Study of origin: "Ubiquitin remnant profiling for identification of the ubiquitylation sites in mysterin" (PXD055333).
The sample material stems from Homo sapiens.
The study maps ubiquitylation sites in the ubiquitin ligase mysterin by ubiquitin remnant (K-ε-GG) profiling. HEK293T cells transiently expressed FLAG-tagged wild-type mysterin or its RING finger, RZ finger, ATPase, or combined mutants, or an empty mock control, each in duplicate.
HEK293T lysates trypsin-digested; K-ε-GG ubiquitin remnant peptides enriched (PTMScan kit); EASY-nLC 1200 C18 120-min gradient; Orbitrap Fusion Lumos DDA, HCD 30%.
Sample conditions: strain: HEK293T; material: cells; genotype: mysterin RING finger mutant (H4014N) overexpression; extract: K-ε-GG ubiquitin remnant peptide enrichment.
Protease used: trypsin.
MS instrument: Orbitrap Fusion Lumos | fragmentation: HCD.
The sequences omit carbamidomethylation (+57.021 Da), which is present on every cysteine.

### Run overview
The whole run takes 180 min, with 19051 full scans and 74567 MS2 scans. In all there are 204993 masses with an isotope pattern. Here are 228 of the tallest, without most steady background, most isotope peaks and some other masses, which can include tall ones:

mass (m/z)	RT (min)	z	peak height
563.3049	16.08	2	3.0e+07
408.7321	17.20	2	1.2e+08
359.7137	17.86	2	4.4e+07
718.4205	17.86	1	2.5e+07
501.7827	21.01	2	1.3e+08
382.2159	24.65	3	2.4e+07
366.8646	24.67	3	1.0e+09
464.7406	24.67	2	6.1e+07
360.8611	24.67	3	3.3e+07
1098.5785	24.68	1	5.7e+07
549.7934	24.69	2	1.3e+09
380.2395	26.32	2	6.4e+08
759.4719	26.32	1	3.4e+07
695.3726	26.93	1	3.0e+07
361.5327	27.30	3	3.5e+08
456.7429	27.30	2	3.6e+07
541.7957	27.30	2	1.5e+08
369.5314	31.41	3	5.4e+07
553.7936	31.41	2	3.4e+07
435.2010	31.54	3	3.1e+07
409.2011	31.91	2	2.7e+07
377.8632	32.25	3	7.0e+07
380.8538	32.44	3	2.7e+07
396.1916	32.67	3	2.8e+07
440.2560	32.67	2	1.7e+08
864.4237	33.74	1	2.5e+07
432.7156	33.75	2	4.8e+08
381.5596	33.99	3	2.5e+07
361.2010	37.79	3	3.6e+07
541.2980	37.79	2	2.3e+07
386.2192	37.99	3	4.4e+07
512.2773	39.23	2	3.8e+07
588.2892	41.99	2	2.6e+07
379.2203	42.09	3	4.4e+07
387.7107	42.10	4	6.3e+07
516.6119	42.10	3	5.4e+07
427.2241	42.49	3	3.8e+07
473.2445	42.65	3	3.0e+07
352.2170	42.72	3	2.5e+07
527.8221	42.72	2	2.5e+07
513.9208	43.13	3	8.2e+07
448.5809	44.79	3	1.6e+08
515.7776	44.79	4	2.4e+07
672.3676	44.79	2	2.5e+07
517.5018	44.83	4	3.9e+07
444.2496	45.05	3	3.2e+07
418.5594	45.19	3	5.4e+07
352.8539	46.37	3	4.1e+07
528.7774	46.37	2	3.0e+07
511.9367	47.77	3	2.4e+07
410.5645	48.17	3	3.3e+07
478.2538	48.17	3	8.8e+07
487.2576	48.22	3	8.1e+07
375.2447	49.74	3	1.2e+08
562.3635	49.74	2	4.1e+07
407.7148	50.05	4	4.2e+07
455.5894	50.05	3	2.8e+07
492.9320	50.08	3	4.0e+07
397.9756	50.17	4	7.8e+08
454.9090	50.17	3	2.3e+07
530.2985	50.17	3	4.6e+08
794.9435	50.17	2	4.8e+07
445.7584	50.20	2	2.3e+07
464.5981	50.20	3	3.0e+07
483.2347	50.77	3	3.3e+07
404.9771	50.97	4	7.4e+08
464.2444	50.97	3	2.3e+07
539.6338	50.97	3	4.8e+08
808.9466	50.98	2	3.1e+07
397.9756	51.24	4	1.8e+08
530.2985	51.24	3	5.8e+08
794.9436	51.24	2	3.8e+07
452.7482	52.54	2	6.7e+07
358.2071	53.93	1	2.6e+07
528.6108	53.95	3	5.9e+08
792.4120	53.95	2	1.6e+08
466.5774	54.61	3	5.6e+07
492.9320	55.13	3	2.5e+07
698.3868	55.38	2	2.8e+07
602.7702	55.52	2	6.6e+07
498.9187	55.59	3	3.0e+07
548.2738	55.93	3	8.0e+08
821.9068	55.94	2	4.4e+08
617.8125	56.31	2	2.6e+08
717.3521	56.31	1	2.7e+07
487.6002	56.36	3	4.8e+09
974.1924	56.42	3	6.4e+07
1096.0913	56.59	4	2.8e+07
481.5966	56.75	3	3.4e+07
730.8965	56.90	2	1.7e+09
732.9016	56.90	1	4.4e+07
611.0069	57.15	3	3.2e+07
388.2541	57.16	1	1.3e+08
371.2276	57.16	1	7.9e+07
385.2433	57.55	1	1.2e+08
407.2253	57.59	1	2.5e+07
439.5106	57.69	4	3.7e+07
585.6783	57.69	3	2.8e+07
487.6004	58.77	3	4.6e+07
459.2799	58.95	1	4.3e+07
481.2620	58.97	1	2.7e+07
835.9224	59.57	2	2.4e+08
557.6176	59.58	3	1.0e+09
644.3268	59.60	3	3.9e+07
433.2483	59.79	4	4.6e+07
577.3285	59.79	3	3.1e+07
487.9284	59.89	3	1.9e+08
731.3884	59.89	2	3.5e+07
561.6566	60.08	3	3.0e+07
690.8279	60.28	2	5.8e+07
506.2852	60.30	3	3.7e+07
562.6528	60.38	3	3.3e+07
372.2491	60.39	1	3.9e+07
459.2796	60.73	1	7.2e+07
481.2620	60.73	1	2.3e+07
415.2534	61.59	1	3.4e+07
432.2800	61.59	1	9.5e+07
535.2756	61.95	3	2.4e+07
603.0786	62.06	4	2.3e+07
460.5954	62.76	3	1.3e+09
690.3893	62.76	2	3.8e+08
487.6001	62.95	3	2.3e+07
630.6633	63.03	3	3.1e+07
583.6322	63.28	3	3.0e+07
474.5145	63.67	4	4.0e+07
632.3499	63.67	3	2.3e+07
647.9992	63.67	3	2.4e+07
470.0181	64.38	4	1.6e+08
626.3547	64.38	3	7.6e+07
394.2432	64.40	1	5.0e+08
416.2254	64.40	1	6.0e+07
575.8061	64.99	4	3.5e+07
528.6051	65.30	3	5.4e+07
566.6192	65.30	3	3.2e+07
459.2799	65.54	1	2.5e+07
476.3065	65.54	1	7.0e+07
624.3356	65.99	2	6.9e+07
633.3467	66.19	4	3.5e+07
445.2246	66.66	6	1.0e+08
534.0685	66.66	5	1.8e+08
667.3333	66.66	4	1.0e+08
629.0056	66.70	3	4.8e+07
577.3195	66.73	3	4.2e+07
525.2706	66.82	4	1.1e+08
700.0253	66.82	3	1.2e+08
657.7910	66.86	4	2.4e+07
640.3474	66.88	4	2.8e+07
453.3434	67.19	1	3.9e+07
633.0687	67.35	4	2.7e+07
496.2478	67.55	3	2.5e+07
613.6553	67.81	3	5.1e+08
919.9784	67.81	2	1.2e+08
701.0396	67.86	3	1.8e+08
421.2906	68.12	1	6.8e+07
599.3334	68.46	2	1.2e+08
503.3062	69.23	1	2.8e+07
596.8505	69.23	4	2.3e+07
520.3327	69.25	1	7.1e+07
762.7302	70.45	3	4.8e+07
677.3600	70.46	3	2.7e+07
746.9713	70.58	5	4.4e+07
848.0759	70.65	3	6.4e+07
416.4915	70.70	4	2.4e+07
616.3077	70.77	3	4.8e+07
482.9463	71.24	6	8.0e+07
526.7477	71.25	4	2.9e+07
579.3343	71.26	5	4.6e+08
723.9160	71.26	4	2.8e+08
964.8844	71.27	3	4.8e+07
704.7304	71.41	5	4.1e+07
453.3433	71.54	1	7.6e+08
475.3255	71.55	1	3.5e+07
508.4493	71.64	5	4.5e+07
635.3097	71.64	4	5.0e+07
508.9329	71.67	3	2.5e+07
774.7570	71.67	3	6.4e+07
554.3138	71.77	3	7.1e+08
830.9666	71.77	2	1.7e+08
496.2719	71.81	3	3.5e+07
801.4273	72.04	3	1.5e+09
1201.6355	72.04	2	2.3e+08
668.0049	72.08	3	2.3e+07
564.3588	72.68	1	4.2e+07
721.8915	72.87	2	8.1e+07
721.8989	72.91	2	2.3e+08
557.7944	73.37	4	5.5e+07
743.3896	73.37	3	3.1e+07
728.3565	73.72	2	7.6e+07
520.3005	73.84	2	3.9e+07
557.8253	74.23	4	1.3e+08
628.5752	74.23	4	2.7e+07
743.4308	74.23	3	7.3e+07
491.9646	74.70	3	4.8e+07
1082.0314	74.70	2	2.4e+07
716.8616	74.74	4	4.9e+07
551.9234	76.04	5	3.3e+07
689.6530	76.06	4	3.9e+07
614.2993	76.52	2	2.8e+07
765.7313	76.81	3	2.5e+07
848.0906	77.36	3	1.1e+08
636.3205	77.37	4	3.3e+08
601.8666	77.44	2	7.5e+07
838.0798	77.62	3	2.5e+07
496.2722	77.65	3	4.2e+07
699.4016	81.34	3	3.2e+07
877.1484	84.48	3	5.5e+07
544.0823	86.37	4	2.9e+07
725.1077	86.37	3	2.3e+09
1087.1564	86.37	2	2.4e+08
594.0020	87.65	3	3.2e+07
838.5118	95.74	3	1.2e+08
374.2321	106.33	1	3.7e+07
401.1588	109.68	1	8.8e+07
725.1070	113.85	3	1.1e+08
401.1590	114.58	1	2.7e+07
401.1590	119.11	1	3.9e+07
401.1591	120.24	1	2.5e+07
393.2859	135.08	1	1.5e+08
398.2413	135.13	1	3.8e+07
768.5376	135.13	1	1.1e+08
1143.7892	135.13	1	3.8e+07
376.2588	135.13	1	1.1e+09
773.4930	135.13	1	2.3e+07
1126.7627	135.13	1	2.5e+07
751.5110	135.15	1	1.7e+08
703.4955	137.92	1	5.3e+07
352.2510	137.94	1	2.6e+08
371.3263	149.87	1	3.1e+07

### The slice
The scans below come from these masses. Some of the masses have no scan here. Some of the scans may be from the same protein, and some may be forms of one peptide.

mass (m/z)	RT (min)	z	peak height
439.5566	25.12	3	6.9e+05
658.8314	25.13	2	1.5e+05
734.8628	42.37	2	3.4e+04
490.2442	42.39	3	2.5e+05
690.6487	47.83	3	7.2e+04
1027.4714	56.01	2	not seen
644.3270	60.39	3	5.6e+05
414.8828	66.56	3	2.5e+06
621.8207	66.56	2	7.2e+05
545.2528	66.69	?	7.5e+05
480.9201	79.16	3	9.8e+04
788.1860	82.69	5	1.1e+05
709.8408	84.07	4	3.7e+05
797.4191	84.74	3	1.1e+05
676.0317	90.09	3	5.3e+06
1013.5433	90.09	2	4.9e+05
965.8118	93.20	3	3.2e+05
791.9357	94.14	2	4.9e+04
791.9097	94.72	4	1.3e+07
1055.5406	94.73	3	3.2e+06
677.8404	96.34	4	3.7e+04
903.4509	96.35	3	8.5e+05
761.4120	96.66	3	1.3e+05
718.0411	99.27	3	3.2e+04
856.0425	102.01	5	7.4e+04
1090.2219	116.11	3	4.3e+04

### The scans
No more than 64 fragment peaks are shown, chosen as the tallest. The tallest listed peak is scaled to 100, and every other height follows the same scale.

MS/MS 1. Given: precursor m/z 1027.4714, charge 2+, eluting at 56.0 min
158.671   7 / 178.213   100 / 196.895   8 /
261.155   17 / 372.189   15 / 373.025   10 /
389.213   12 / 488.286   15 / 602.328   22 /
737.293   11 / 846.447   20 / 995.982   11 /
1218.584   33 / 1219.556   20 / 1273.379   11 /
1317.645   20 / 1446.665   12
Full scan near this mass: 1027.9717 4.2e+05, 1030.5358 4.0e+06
Best hit: MSM[Oxidation]K[GG]EVDEQMLNVQNK
Confidence: toss-up, 60%
Alternative assignments: M[Oxidation]SMK[GG]EVDEQMLNVQNK (toss-up, 40%)
These differ only in where the modification sits.
From: Tubulin beta chain (TUBB, P07437) (or a close relative)
Assigned peaks, taking the likeliest candidate: y10+ = 1218.584; y5+ = 602.328; y7+ = 846.447; y11+ = 1317.645; y2+ = 261.155; y4+ = 488.286; y3-NH3+ = 372.189; y3+ = 389.213; y12+ = 1446.665; b5+ = 737.293

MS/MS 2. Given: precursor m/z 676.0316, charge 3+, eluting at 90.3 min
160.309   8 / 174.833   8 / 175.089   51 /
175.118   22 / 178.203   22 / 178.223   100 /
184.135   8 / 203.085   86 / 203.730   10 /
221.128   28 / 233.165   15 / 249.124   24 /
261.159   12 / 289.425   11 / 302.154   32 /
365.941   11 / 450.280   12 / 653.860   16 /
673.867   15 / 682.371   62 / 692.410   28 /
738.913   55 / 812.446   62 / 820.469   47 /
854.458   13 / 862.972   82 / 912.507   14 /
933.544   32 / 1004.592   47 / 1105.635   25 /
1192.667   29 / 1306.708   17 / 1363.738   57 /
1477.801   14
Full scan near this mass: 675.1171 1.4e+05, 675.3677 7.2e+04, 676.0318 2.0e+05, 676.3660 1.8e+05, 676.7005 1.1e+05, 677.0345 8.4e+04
Best hit: MAVTFIGNSTAIQELFKR
Confidence: near certain, 99%
From: Tubulin beta chain (TUBB, P07437)
Assigned peaks: b2+ = 203.085; y15++ = 862.972; y14++ = 812.446; y12++ = 682.371; y12+ = 1363.738; y13++ = 738.913; a2+ = 175.089; y8+ = 1004.592; y6+ = 820.469; y7+ = 933.544; b3+ = 302.154; y10+ = 1192.667; y5+ = 692.410; int(TF-CO) = 221.128; y9+ = 1105.635; int(TF) = 249.124; y1+ = 175.118; y11+ = 1306.708; y11++ = 653.860; y12-NH3++ = 673.867; int(FI-CO) = 233.165; y16++ = 912.507; y15-NH3++ = 854.458; y3+ = 450.280; int(FI) = 261.159

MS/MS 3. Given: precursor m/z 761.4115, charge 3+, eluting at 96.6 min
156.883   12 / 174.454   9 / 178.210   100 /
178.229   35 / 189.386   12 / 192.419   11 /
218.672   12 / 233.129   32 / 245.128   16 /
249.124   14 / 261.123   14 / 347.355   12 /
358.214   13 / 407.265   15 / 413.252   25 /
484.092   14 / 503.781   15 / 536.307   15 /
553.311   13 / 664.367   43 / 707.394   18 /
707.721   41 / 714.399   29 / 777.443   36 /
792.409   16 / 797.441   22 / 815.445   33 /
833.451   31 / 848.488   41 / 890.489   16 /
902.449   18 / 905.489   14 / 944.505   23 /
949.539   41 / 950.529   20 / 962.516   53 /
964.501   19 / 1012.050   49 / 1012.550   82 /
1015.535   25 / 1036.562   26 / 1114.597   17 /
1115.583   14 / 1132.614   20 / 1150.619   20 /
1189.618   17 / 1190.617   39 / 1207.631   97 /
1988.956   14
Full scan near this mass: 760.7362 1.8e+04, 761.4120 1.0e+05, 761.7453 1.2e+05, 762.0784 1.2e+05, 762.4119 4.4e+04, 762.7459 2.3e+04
Best hit: GLK[GG]MAVTFIGNSTAIQELFK
Confidence: near certain, 99%
From: Tubulin beta chain (TUBB, P07437)
Assigned peaks: y11+ = 1207.631; b8+ = 962.516; y5+ = 664.367; y7+ = 848.488; y8+ = 949.539; y11-NH3+ = 1190.617; y6+ = 777.443; b7+ = 815.445; b6+ = 714.399; y9+ = 1036.562; b3+ = 413.252; b8-H2O+ = 944.505; b7-H2O+ = 797.441; y10+ = 1150.619; b10+ = 1132.614; y11-H2O+ = 1189.618; b10-H2O+ = 1114.597; y4+ = 536.307; y3+ = 407.265; int(TF) = 249.124; b10-NH3+ = 1115.583

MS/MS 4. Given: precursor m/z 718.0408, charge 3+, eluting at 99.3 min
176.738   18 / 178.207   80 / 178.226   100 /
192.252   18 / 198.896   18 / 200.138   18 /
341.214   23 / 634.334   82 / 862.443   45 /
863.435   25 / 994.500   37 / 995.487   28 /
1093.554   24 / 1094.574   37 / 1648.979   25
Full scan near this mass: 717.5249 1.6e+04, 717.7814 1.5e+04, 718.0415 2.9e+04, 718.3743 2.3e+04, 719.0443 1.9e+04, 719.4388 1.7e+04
Best hit: K[GG]FDPFLDLSLDIPSQFR
Confidence: toss-up, 60%
From: Ubiquitin carboxyl-terminal hydrolase 3 (USP3, Q9Y6I4), if the peptide is right
Assigned peaks: y5+ = 634.334; b6+ = 862.443

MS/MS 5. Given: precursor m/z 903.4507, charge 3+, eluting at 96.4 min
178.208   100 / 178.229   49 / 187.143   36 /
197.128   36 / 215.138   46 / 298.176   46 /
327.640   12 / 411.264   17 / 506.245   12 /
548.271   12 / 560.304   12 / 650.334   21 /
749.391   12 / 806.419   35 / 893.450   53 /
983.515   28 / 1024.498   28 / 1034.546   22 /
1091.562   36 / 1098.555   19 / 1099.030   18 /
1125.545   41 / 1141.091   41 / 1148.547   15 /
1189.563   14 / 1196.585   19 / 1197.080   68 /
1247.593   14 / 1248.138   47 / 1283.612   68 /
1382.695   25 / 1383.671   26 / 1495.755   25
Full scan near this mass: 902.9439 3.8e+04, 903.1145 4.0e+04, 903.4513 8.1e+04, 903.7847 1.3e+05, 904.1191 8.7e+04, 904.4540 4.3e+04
Best hit: LTTPTYGDLNHLVSATMSGVTTCLR
Confidence: near certain, 99%
From: Tubulin beta chain (TUBB, P07437) (or a close relative)
Assigned peaks: y12+ = 1283.612; y22++ = 1197.080; y8+ = 893.450; b2+ = 215.138; b3-H2O+ = 298.176; y10+ = 1125.545; a2+ = 187.143; b2-H2O+ = 197.128; y7+ = 806.419; y9+ = 1024.498; y13+ = 1382.695; y14+ = 1495.755; y5+ = 650.334; y11+ = 1196.585; y21++ = 1148.547; y23++ = 1247.593; y6+ = 749.391

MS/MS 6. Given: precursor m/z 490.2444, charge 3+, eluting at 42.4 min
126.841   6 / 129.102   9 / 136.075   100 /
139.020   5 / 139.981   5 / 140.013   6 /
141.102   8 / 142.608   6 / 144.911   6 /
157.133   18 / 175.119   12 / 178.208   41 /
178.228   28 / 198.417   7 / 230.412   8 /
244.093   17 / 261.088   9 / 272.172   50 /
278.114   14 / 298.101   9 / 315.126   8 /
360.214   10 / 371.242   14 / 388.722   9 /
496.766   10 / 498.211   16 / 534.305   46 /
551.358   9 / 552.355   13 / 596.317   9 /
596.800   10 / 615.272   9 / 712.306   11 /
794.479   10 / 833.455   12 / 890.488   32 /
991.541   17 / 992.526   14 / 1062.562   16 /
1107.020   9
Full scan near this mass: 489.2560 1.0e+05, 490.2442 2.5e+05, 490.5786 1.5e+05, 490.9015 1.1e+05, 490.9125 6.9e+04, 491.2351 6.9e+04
Best hit: YNEATGGK[GG]YVPR
Confidence: near certain, 99%
From: Tubulin beta chain (TUBB, P07437) (or a close relative)
Assigned peaks: Y immonium = 136.075; y2+ = 272.172; y4+ = 534.305; y7+ = 890.488; y8+ = 991.541; int(NE) = 244.093; y9+ = 1062.562; b2+ = 278.114; y3+ = 371.242; y1+ = 175.119; y6+ = 833.455; y10++ = 596.317; b2-NH3+ = 261.088; y5++ = 388.722

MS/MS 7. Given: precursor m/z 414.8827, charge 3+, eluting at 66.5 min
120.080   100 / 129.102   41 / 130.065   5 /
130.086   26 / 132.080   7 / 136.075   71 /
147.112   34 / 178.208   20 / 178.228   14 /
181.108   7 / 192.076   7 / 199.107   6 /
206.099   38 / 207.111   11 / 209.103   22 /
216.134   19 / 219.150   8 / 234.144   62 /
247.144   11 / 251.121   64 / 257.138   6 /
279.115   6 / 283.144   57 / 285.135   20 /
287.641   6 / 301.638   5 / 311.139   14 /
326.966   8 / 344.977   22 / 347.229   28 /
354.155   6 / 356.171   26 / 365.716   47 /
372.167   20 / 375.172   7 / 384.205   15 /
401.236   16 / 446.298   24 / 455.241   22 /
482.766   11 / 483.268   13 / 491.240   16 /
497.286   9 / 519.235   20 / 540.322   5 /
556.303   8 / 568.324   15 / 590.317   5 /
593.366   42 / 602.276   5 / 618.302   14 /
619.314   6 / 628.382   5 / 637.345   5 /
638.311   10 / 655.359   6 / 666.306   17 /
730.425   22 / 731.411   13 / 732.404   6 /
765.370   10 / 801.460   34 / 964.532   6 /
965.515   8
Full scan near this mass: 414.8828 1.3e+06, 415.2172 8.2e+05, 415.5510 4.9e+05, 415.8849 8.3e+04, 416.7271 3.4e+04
Best hit: MFYAHFVLSK
Confidence: near certain, 99%
From: Double-strand-break repair protein rad21 homolog (RAD21, O60216)
Assigned peaks: F immonium = 120.080; Y immonium = 136.075; a2+ = 251.121; y2+ = 234.144; int(FY-CO) = 283.144; y6++ = 365.716; y5+ = 593.366; y1-H2O+ = 129.102; y7+ = 801.460; y1+ = 147.112; y3+ = 347.229; y1-NH3+ = 130.086; int(AHF) = 356.171; y4+ = 446.298; int(AHFV) = 455.241; int(AH) = 209.103; y6+ = 730.425; int(HF) = 285.135; int(YAH) = 372.167; int(FYAH) = 519.235; y2-H2O+ = 216.134; y7++ = 401.236; int(HFV) = 384.205; int(FY) = 311.139; y8++ isotope = 483.268; y8++ = 482.766; int(FV) = 247.144; int(HFVL) = 497.286; y9++ = 556.303; int(FV-CO) = 219.150; int(AH-CO) = 181.108; int(HF-CO) = 257.138; y8+ = 964.532; b2+ = 279.115

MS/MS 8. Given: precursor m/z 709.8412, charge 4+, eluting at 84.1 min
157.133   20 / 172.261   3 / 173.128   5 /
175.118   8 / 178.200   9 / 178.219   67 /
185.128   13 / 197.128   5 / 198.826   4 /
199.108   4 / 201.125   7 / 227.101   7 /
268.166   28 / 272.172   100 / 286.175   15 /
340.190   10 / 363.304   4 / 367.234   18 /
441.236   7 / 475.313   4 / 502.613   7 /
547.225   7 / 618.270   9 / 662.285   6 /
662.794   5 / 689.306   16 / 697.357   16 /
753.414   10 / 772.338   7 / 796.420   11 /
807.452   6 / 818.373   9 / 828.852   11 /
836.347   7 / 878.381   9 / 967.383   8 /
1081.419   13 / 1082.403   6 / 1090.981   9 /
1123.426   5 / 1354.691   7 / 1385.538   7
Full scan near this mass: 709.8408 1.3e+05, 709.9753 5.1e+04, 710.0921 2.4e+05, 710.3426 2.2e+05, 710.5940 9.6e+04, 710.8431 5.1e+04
Best hit: ALTVPELTQQVFDAK[GG]NMM[Oxidation]AACDPR
Confidence: very likely, 90%
Alternative assignments: ALTVPELTQQVFDAK[GG]NM[Oxidation]MAACDPR (long shot, 5%)
These differ only in where the modification sits.
From: Tubulin beta chain (TUBB, P07437)
Assigned peaks, taking the likeliest candidate: y2+ = 272.172; b3-H2O+ = 268.166; a2+ = 157.133; b4-H2O+ = 367.234; int(PELTQQ) = 697.357; y6+ = 689.306; b3+ = 286.175; b2+ = 185.128; y9+ = 1081.419; y13++ = 828.852; y14++ = 878.381; y5+ = 618.270; y8+ = 967.383; y1+ = 175.118; y4+ = 547.225; int(TV) = 201.125; int(PELT) = 441.236; y7-CH4SO+ = 772.338; y7+ = 836.347; int(PE) = 227.101; y10++ = 662.285; b8-H2O+ = 807.452; int(VP) = 197.128; int(TV-CO) = 173.128; int(PE-CO) = 199.108

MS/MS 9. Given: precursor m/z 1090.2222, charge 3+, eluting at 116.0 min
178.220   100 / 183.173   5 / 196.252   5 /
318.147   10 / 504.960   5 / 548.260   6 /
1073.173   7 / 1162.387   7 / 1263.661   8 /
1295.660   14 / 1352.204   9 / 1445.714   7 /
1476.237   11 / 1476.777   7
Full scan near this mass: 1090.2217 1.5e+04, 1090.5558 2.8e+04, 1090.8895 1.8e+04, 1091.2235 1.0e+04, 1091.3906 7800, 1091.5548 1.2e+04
Best hit: M[Oxidation]AVTFIGNSTAIQELFKRISEQFTAM[Oxidation]FR
Confidence: toss-up, 60%
From: Tubulin beta chain (TUBB, P07437), if the peptide is right
Assigned peaks: y22++ = 1295.660; y25++ = 1476.237; b3+ = 318.147; y23++ = 1352.204; y22-CH4SO++ = 1263.661; b5-H2O+ = 548.260

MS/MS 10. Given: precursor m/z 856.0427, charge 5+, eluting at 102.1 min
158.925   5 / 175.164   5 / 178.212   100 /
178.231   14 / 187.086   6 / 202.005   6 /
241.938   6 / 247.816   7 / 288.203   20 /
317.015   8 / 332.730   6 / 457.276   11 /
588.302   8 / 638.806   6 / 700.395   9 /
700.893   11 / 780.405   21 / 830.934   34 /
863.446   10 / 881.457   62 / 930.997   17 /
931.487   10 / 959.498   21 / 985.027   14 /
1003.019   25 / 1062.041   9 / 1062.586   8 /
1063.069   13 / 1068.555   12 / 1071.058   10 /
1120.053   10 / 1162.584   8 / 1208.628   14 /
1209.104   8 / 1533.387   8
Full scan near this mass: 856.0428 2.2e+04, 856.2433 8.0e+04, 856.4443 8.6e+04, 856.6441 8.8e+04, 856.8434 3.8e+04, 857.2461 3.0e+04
Best hit: TLK[GG]LTTPTYGDLNHLVSATMSGVTTCLRFPGQLNADLR
Confidence: very likely, 90%
From: Tubulin beta chain (TUBB, P07437) (or a close relative)
Assigned peaks: y15++ = 881.457; y14++ = 830.934; y18++ = 1003.019; y17++ = 959.498; y13++ = 780.405; y2+ = 288.203; y16++ = 930.997; b17++ = 985.027; b22++ = 1208.628; y19++ = 1068.555; y12++ isotope = 700.893; b3+ = 457.276; b19++ = 1071.058; y12++ = 700.395; b19-H2O++ = 1062.041; y5+ = 588.302

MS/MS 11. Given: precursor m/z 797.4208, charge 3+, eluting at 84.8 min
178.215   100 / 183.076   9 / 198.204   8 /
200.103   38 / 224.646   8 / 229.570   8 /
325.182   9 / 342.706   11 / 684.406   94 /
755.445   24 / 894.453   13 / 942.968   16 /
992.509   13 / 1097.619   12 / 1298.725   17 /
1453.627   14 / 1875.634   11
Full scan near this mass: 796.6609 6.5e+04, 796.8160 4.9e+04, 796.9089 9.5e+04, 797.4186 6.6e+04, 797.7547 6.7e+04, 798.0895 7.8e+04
Best hit: AQLSDYSDIVTTLDLAPPTK[GG]K
Confidence: toss-up, 55%
Alternative assignments: AQLSDYSDIVTTLDLAPPTKK[GG] (long shot, 5%)
These differ only in where the modification sits.
From: Double-strand-break repair protein rad21 homolog (RAD21, O60216), if the peptide is right
Assigned peaks, taking the likeliest candidate: y5+ = 684.406; b2+ = 200.103; y6+ = 755.445; y11+ = 1298.725; y5++ = 342.706; b2-NH3+ = 183.076

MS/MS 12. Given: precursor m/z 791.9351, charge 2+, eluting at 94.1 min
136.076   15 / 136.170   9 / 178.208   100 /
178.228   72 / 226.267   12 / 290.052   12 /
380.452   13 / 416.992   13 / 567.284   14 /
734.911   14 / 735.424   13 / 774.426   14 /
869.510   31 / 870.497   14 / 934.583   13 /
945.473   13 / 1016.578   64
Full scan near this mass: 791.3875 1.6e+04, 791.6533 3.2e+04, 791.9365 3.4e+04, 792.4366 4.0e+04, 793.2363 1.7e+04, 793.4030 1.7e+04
Best hit: [Gln->pyro-Glu]-QAAAK[GG]FYSFLVLK
Confidence: toss-up, 60%
From: Double-strand-break repair protein rad21 homolog (RAD21, O60216) (or a close relative), if the peptide is right
Assigned peaks: y8+ = 1016.578; y7+ = 869.510; Y immonium = 136.076; b5+ = 567.284

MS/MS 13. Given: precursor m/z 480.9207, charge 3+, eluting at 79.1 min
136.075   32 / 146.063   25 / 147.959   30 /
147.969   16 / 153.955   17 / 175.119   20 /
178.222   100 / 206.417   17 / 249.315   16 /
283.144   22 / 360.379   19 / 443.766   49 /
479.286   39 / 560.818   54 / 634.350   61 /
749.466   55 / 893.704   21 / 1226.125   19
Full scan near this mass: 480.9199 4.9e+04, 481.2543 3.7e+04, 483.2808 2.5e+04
Best hit: [Acetyl]-MFYAHFVLSKR
Confidence: near certain, 99%
From: Double-strand-break repair protein rad21 homolog (RAD21, O60216)
Assigned peaks: y10++ = 634.350; y6+ = 749.466; y9++ = 560.818; y7++ = 443.766; y8++ = 479.286; Y immonium = 136.075; a1+ = 146.063; y1+ = 175.119

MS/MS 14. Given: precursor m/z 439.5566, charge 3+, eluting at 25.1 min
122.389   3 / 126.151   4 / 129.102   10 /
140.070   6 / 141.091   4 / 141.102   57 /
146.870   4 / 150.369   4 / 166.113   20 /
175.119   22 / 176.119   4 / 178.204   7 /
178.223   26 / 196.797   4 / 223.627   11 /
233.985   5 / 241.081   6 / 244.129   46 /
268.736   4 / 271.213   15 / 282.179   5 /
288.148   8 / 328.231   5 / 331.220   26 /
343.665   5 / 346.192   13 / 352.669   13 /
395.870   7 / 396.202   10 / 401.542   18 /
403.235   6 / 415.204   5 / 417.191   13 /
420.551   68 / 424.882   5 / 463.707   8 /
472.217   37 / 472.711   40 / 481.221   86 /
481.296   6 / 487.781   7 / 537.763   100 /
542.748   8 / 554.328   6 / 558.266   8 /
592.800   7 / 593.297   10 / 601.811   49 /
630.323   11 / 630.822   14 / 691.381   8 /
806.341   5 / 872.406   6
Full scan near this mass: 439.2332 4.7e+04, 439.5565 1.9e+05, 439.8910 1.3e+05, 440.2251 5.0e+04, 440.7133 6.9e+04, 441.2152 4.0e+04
Best hit: K[GG]LQEEEDRR
Confidence: near certain, 99%
From: Ubiquitin carboxyl-terminal hydrolase MINDY-2 (MINDY2, Q8NBR6)
Assigned peaks: y8++ = 537.763; y7++ = 481.221; y7-NH3++ = 472.711; y7-H2O++ = 472.217; y2+ = 331.220; y1+ = 175.119; y2++ = 166.113; y6++ = 417.191; y5++ = 352.669; y3++ = 223.627; y4-NH3+ = 558.266; y4++ = 288.148; a2+ = 328.231; y5-H2O++ = 343.665

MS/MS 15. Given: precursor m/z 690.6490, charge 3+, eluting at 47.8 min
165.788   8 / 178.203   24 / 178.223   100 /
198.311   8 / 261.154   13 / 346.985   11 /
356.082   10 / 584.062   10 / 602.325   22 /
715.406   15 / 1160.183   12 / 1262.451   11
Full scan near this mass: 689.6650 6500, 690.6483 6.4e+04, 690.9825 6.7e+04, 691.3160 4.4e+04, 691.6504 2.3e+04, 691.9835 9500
Best hit: M[Oxidation]SM[Oxidation]K[GG]EVDEQMLNVQNK
Confidence: long shot, 30%
Alternative assignments: MSM[Oxidation]K[GG]EVDEQM[Oxidation]LNVQNK (long shot, 15%); M[Oxidation]SMK[GG]EVDEQM[Oxidation]LNVQNK (long shot, 15%)
These differ only in where the modification sits.
From: Tubulin beta chain (TUBB, P07437) (or a close relative), if the peptide is right
Assigned peaks, taking the likeliest candidate: y5+ = 602.325; y6+ = 715.406; y2+ = 261.154

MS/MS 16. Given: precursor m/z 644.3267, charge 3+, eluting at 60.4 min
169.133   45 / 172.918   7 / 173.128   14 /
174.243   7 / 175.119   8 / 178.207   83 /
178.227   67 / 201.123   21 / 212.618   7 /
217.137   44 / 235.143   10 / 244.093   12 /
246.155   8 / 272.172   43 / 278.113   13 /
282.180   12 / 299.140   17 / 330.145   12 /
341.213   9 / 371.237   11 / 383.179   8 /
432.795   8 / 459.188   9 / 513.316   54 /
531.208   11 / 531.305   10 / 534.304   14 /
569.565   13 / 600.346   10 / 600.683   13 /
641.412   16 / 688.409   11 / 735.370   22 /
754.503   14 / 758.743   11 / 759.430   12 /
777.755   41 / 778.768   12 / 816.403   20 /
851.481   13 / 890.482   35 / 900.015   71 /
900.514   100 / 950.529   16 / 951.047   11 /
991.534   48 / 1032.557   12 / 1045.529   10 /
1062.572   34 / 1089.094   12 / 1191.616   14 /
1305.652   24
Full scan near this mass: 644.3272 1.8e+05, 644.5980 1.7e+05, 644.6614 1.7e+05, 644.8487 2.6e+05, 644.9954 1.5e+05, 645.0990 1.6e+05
Compared with scan 6, this peptide measures about 462.25 Da heavier. Recurring here: that scan's y1+, y2+, y3+, y4+, y7+, y8+ and y9+.
Best hit: ISVYYNEATGGK[GG]YVPR
Confidence: near certain, 99%
From: Tubulin beta chain (TUBB, P07437)
Assigned peaks: y8+ = 991.534; y2+ = 272.172; y7+ = 890.482; y9+ = 1062.572; y11+ = 1305.652; b2+ = 201.123; y13++ = 816.403; y4+ = 534.304; a2+ = 173.128; y10+ = 1191.616; b3-H2O+ = 282.180; y3+ = 371.237; y9-NH3+ = 1045.529; y1+ = 175.119

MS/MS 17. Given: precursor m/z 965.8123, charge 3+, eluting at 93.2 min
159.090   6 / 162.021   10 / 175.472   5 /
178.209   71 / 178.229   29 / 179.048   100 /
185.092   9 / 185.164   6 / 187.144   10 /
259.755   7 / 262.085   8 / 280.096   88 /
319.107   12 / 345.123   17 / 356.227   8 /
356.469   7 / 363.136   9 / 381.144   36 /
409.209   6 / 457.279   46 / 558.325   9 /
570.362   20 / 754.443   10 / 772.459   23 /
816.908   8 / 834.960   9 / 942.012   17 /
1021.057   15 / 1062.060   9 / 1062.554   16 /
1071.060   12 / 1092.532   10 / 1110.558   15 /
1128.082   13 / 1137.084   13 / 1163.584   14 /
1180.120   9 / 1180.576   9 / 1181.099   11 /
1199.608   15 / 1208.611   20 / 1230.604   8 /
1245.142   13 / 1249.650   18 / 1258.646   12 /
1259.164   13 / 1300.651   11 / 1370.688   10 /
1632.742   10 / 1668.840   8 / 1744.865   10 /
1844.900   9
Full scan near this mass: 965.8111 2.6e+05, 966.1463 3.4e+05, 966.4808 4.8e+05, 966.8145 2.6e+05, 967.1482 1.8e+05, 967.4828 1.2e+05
Against scan 10, the neutral mass is about 1380.76 Da lighter. Shared peaks include that scan's b3+, b19++ and b22++.
Best hit: TLK[GG]LTTPTYGDLNHLVSATMSGVTTC
Confidence: very likely, 90%
From: Tubulin beta chain (TUBB, P07437) (or a close relative)
Assigned peaks: y1+ = 179.048; y2+ = 280.096; b3+ = 457.279; y3+ = 381.144; b6+ = 772.459; b4+ = 570.362; b22++ = 1208.611; b23-NH3++ = 1249.650; b19-NH3++ = 1062.554; b22-H2O++ = 1199.608; b20-NH3++ = 1128.082; b19++ = 1071.060; b6-H2O+ = 754.443; a2+ = 187.144; b21++ = 1180.120; int(K[GG]LTT) = 558.325; b19-H2O++ = 1062.060; y3-H2O+ = 363.136; int(LK[GG]) = 356.227; y2-H2O+ = 262.085

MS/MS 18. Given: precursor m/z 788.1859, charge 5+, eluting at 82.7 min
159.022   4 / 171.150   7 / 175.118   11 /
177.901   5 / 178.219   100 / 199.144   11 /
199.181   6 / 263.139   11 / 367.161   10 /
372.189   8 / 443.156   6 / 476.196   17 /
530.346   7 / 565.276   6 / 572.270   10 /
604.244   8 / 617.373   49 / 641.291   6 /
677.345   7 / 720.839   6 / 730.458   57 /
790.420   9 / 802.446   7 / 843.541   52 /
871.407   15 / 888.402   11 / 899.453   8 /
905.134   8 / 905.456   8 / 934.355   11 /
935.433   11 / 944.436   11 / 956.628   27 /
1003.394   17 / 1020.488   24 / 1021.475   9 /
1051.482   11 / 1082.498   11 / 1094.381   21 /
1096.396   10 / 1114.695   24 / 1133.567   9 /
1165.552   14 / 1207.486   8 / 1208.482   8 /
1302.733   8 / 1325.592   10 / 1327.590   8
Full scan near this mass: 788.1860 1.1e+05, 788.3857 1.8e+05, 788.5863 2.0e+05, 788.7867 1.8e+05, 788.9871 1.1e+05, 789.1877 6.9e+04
Best hit: K[GG]EAESCDCLQGFQLTHSLGGGTGSGMGTLLISK[GG]IR
Confidence: long shot, 30%
Alternative assignments: K[GG]EAESCDCLQGFQLTHSLGGGTGSGMGTLLLSK[GG]IR (long shot, 10%)
The sequence fits with Ile and with Leu.
From: Tubulin beta chain (TUBB, P07437) (or a close relative), if the peptide is right
Assigned peaks, taking the likeliest candidate: y5+ = 730.458; y6+ = 843.541; y4+ = 617.373; y7+ = 956.628; y9+ = 1114.695; b8+ = 1094.381; y32+++ = 1165.552; y1+ = 175.118; b7+ = 934.355; b4+ = 572.270; b9++ = 604.244; b9+ isotope = 1208.482; b9+ = 1207.486; b2+ = 372.189; y11+ = 1302.733; y3+ = 530.346; b5-H2O+ = 641.291

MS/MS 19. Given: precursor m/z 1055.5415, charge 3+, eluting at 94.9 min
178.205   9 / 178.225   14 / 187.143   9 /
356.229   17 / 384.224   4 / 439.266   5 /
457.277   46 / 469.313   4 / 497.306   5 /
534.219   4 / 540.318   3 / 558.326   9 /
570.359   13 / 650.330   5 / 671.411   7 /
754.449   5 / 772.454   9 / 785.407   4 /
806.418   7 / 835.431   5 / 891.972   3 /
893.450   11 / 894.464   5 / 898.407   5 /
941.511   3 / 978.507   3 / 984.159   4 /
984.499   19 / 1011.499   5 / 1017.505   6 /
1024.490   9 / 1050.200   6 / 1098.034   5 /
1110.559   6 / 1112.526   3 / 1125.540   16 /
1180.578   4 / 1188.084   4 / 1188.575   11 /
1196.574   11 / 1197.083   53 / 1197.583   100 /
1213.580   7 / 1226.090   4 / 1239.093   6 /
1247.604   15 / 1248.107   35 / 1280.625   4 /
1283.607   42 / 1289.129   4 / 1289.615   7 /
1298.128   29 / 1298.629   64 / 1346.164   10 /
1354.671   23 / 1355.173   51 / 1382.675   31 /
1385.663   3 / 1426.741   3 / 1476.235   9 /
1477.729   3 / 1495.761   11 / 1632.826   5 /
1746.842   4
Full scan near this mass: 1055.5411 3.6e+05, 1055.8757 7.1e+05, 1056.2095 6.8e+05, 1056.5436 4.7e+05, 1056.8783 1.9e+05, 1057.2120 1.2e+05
Compared with scan 17, the neutral mass is about 269.19 Da heavier. Recurring here: that scan's b3+, b4+ and b6+. Moved by the same mass: that scan's y3+ to 650.330 (y5+ here).
Best hit: TLK[GG]LTTPTYGDLNHLVSATMSGVTTCLR
Confidence: near certain, 99%
From: Tubulin beta chain (TUBB, P07437) (or a close relative)
Assigned peaks: y22++ isotope = 1197.583; y24++ isotope = 1298.629; y22++ = 1197.083; y25++ isotope = 1355.173; b3+ = 457.277; y12+ = 1283.607; y23++ isotope = 1248.107; y13+ = 1382.675; y24++ = 1298.128; y25++ = 1354.671; int(LK[GG]) = 356.229; y10+ = 1125.540; y23++ = 1247.604; b4+ = 570.359; y11+ = 1196.574; y8+ = 893.450; y14+ = 1495.761; y22-NH3++ = 1188.575; y25-NH3++ = 1346.164; b6+ = 772.454; int(K[GG]LTT) = 558.326; y9+ = 1024.490; a2+ = 187.143; y24-NH3++ = 1289.615; y7+ = 806.418; b5+ = 671.411; y23-NH3++ = 1239.093; b6-H2O+ = 754.449; b3-H2O+ = 439.266; y5+ = 650.330; b14++ = 835.431; y20++ = 1098.034; y15+ = 1632.826; y24-H2O++ = 1289.129; int(PTYGD) = 534.219; y22-H2O++ = 1188.084; y26+++ = 984.159; int(LK[GG]L) = 469.313; b15++ = 891.972; b16++ = 941.511

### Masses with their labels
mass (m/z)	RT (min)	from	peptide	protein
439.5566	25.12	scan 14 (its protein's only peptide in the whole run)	K[GG]LQEEEDRR	MINDY2 (rests on one peptide)
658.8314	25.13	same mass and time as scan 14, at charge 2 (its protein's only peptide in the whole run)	K[GG]LQEEEDRR	MINDY2 (rests on one peptide)
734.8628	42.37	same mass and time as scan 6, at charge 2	YNEATGGK[GG]YVPR	TUBB (or a close relative)
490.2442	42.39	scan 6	YNEATGGK[GG]YVPR	TUBB (or a close relative)
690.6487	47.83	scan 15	M[Oxidation]SM[Oxidation]K[GG]EVDEQMLNVQNK (only a guess)	TUBB (or a close relative), if the peptide is right
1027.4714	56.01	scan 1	MSM[Oxidation]K[GG]EVDEQMLNVQNK (site uncertain)	TUBB (or a close relative)
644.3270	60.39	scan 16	ISVYYNEATGGK[GG]YVPR	TUBB
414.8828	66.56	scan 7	MFYAHFVLSK	RAD21
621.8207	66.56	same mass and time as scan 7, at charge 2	MFYAHFVLSK	RAD21
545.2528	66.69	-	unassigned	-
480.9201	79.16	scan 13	[Acetyl]-MFYAHFVLSKR	RAD21
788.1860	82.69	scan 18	K[GG]EAESCDCLQGFQLTHSLGGGTGSGMGTLLISK[GG]IR (only a guess)	TUBB (or a close relative), if the peptide is right
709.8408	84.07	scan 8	ALTVPELTQQVFDAK[GG]NMM[Oxidation]AACDPR (site uncertain)	TUBB
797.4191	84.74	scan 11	AQLSDYSDIVTTLDLAPPTK[GG]K (uncertain)	RAD21, if the peptide is right
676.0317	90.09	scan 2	MAVTFIGNSTAIQELFKR	TUBB
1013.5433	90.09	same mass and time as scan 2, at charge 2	MAVTFIGNSTAIQELFKR	TUBB
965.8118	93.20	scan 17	TLK[GG]LTTPTYGDLNHLVSATMSGVTTC	TUBB (or a close relative)
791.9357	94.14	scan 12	[Gln->pyro-Glu]-QAAAK[GG]FYSFLVLK (uncertain)	RAD21 (or a close relative), if the peptide is right
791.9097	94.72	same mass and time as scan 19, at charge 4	TLK[GG]LTTPTYGDLNHLVSATMSGVTTCLR	TUBB (or a close relative)
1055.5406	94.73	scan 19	TLK[GG]LTTPTYGDLNHLVSATMSGVTTCLR	TUBB (or a close relative)
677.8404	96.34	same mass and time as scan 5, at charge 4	LTTPTYGDLNHLVSATMSGVTTCLR	TUBB (or a close relative)
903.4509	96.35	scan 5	LTTPTYGDLNHLVSATMSGVTTCLR	TUBB (or a close relative)
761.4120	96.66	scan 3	GLK[GG]MAVTFIGNSTAIQELFK	TUBB
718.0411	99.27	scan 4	K[GG]FDPFLDLSLDIPSQFR (uncertain)	USP3, if the peptide is right
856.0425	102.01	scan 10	TLK[GG]LTTPTYGDLNHLVSATMSGVTTCLRFPGQLNADLR	TUBB (or a close relative)
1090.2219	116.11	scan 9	M[Oxidation]AVTFIGNSTAIQELFKRISEQFTAM[Oxidation]FR (uncertain)	TUBB, if the peptide is right

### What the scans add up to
- Scans 1, 2, 3, 5, 6, 8, 10, 16, 17 and 19: 10 peptides of Tubulin beta chain (TUBB, P07437). These scans cover residues 47-62, 214-251, 283-306, 321-336 and 360-380 of its 444 residues. 6 of the peptides could also come from a close relative. Scans 9, 15 and 18 may belong here too.
- Scans 7 and 13: 2 peptides of Double-strand-break repair protein rad21 homolog (RAD21, O60216). These scans cover residues 1-11 of its 631 residues. Scans 11 and 12 may belong here too.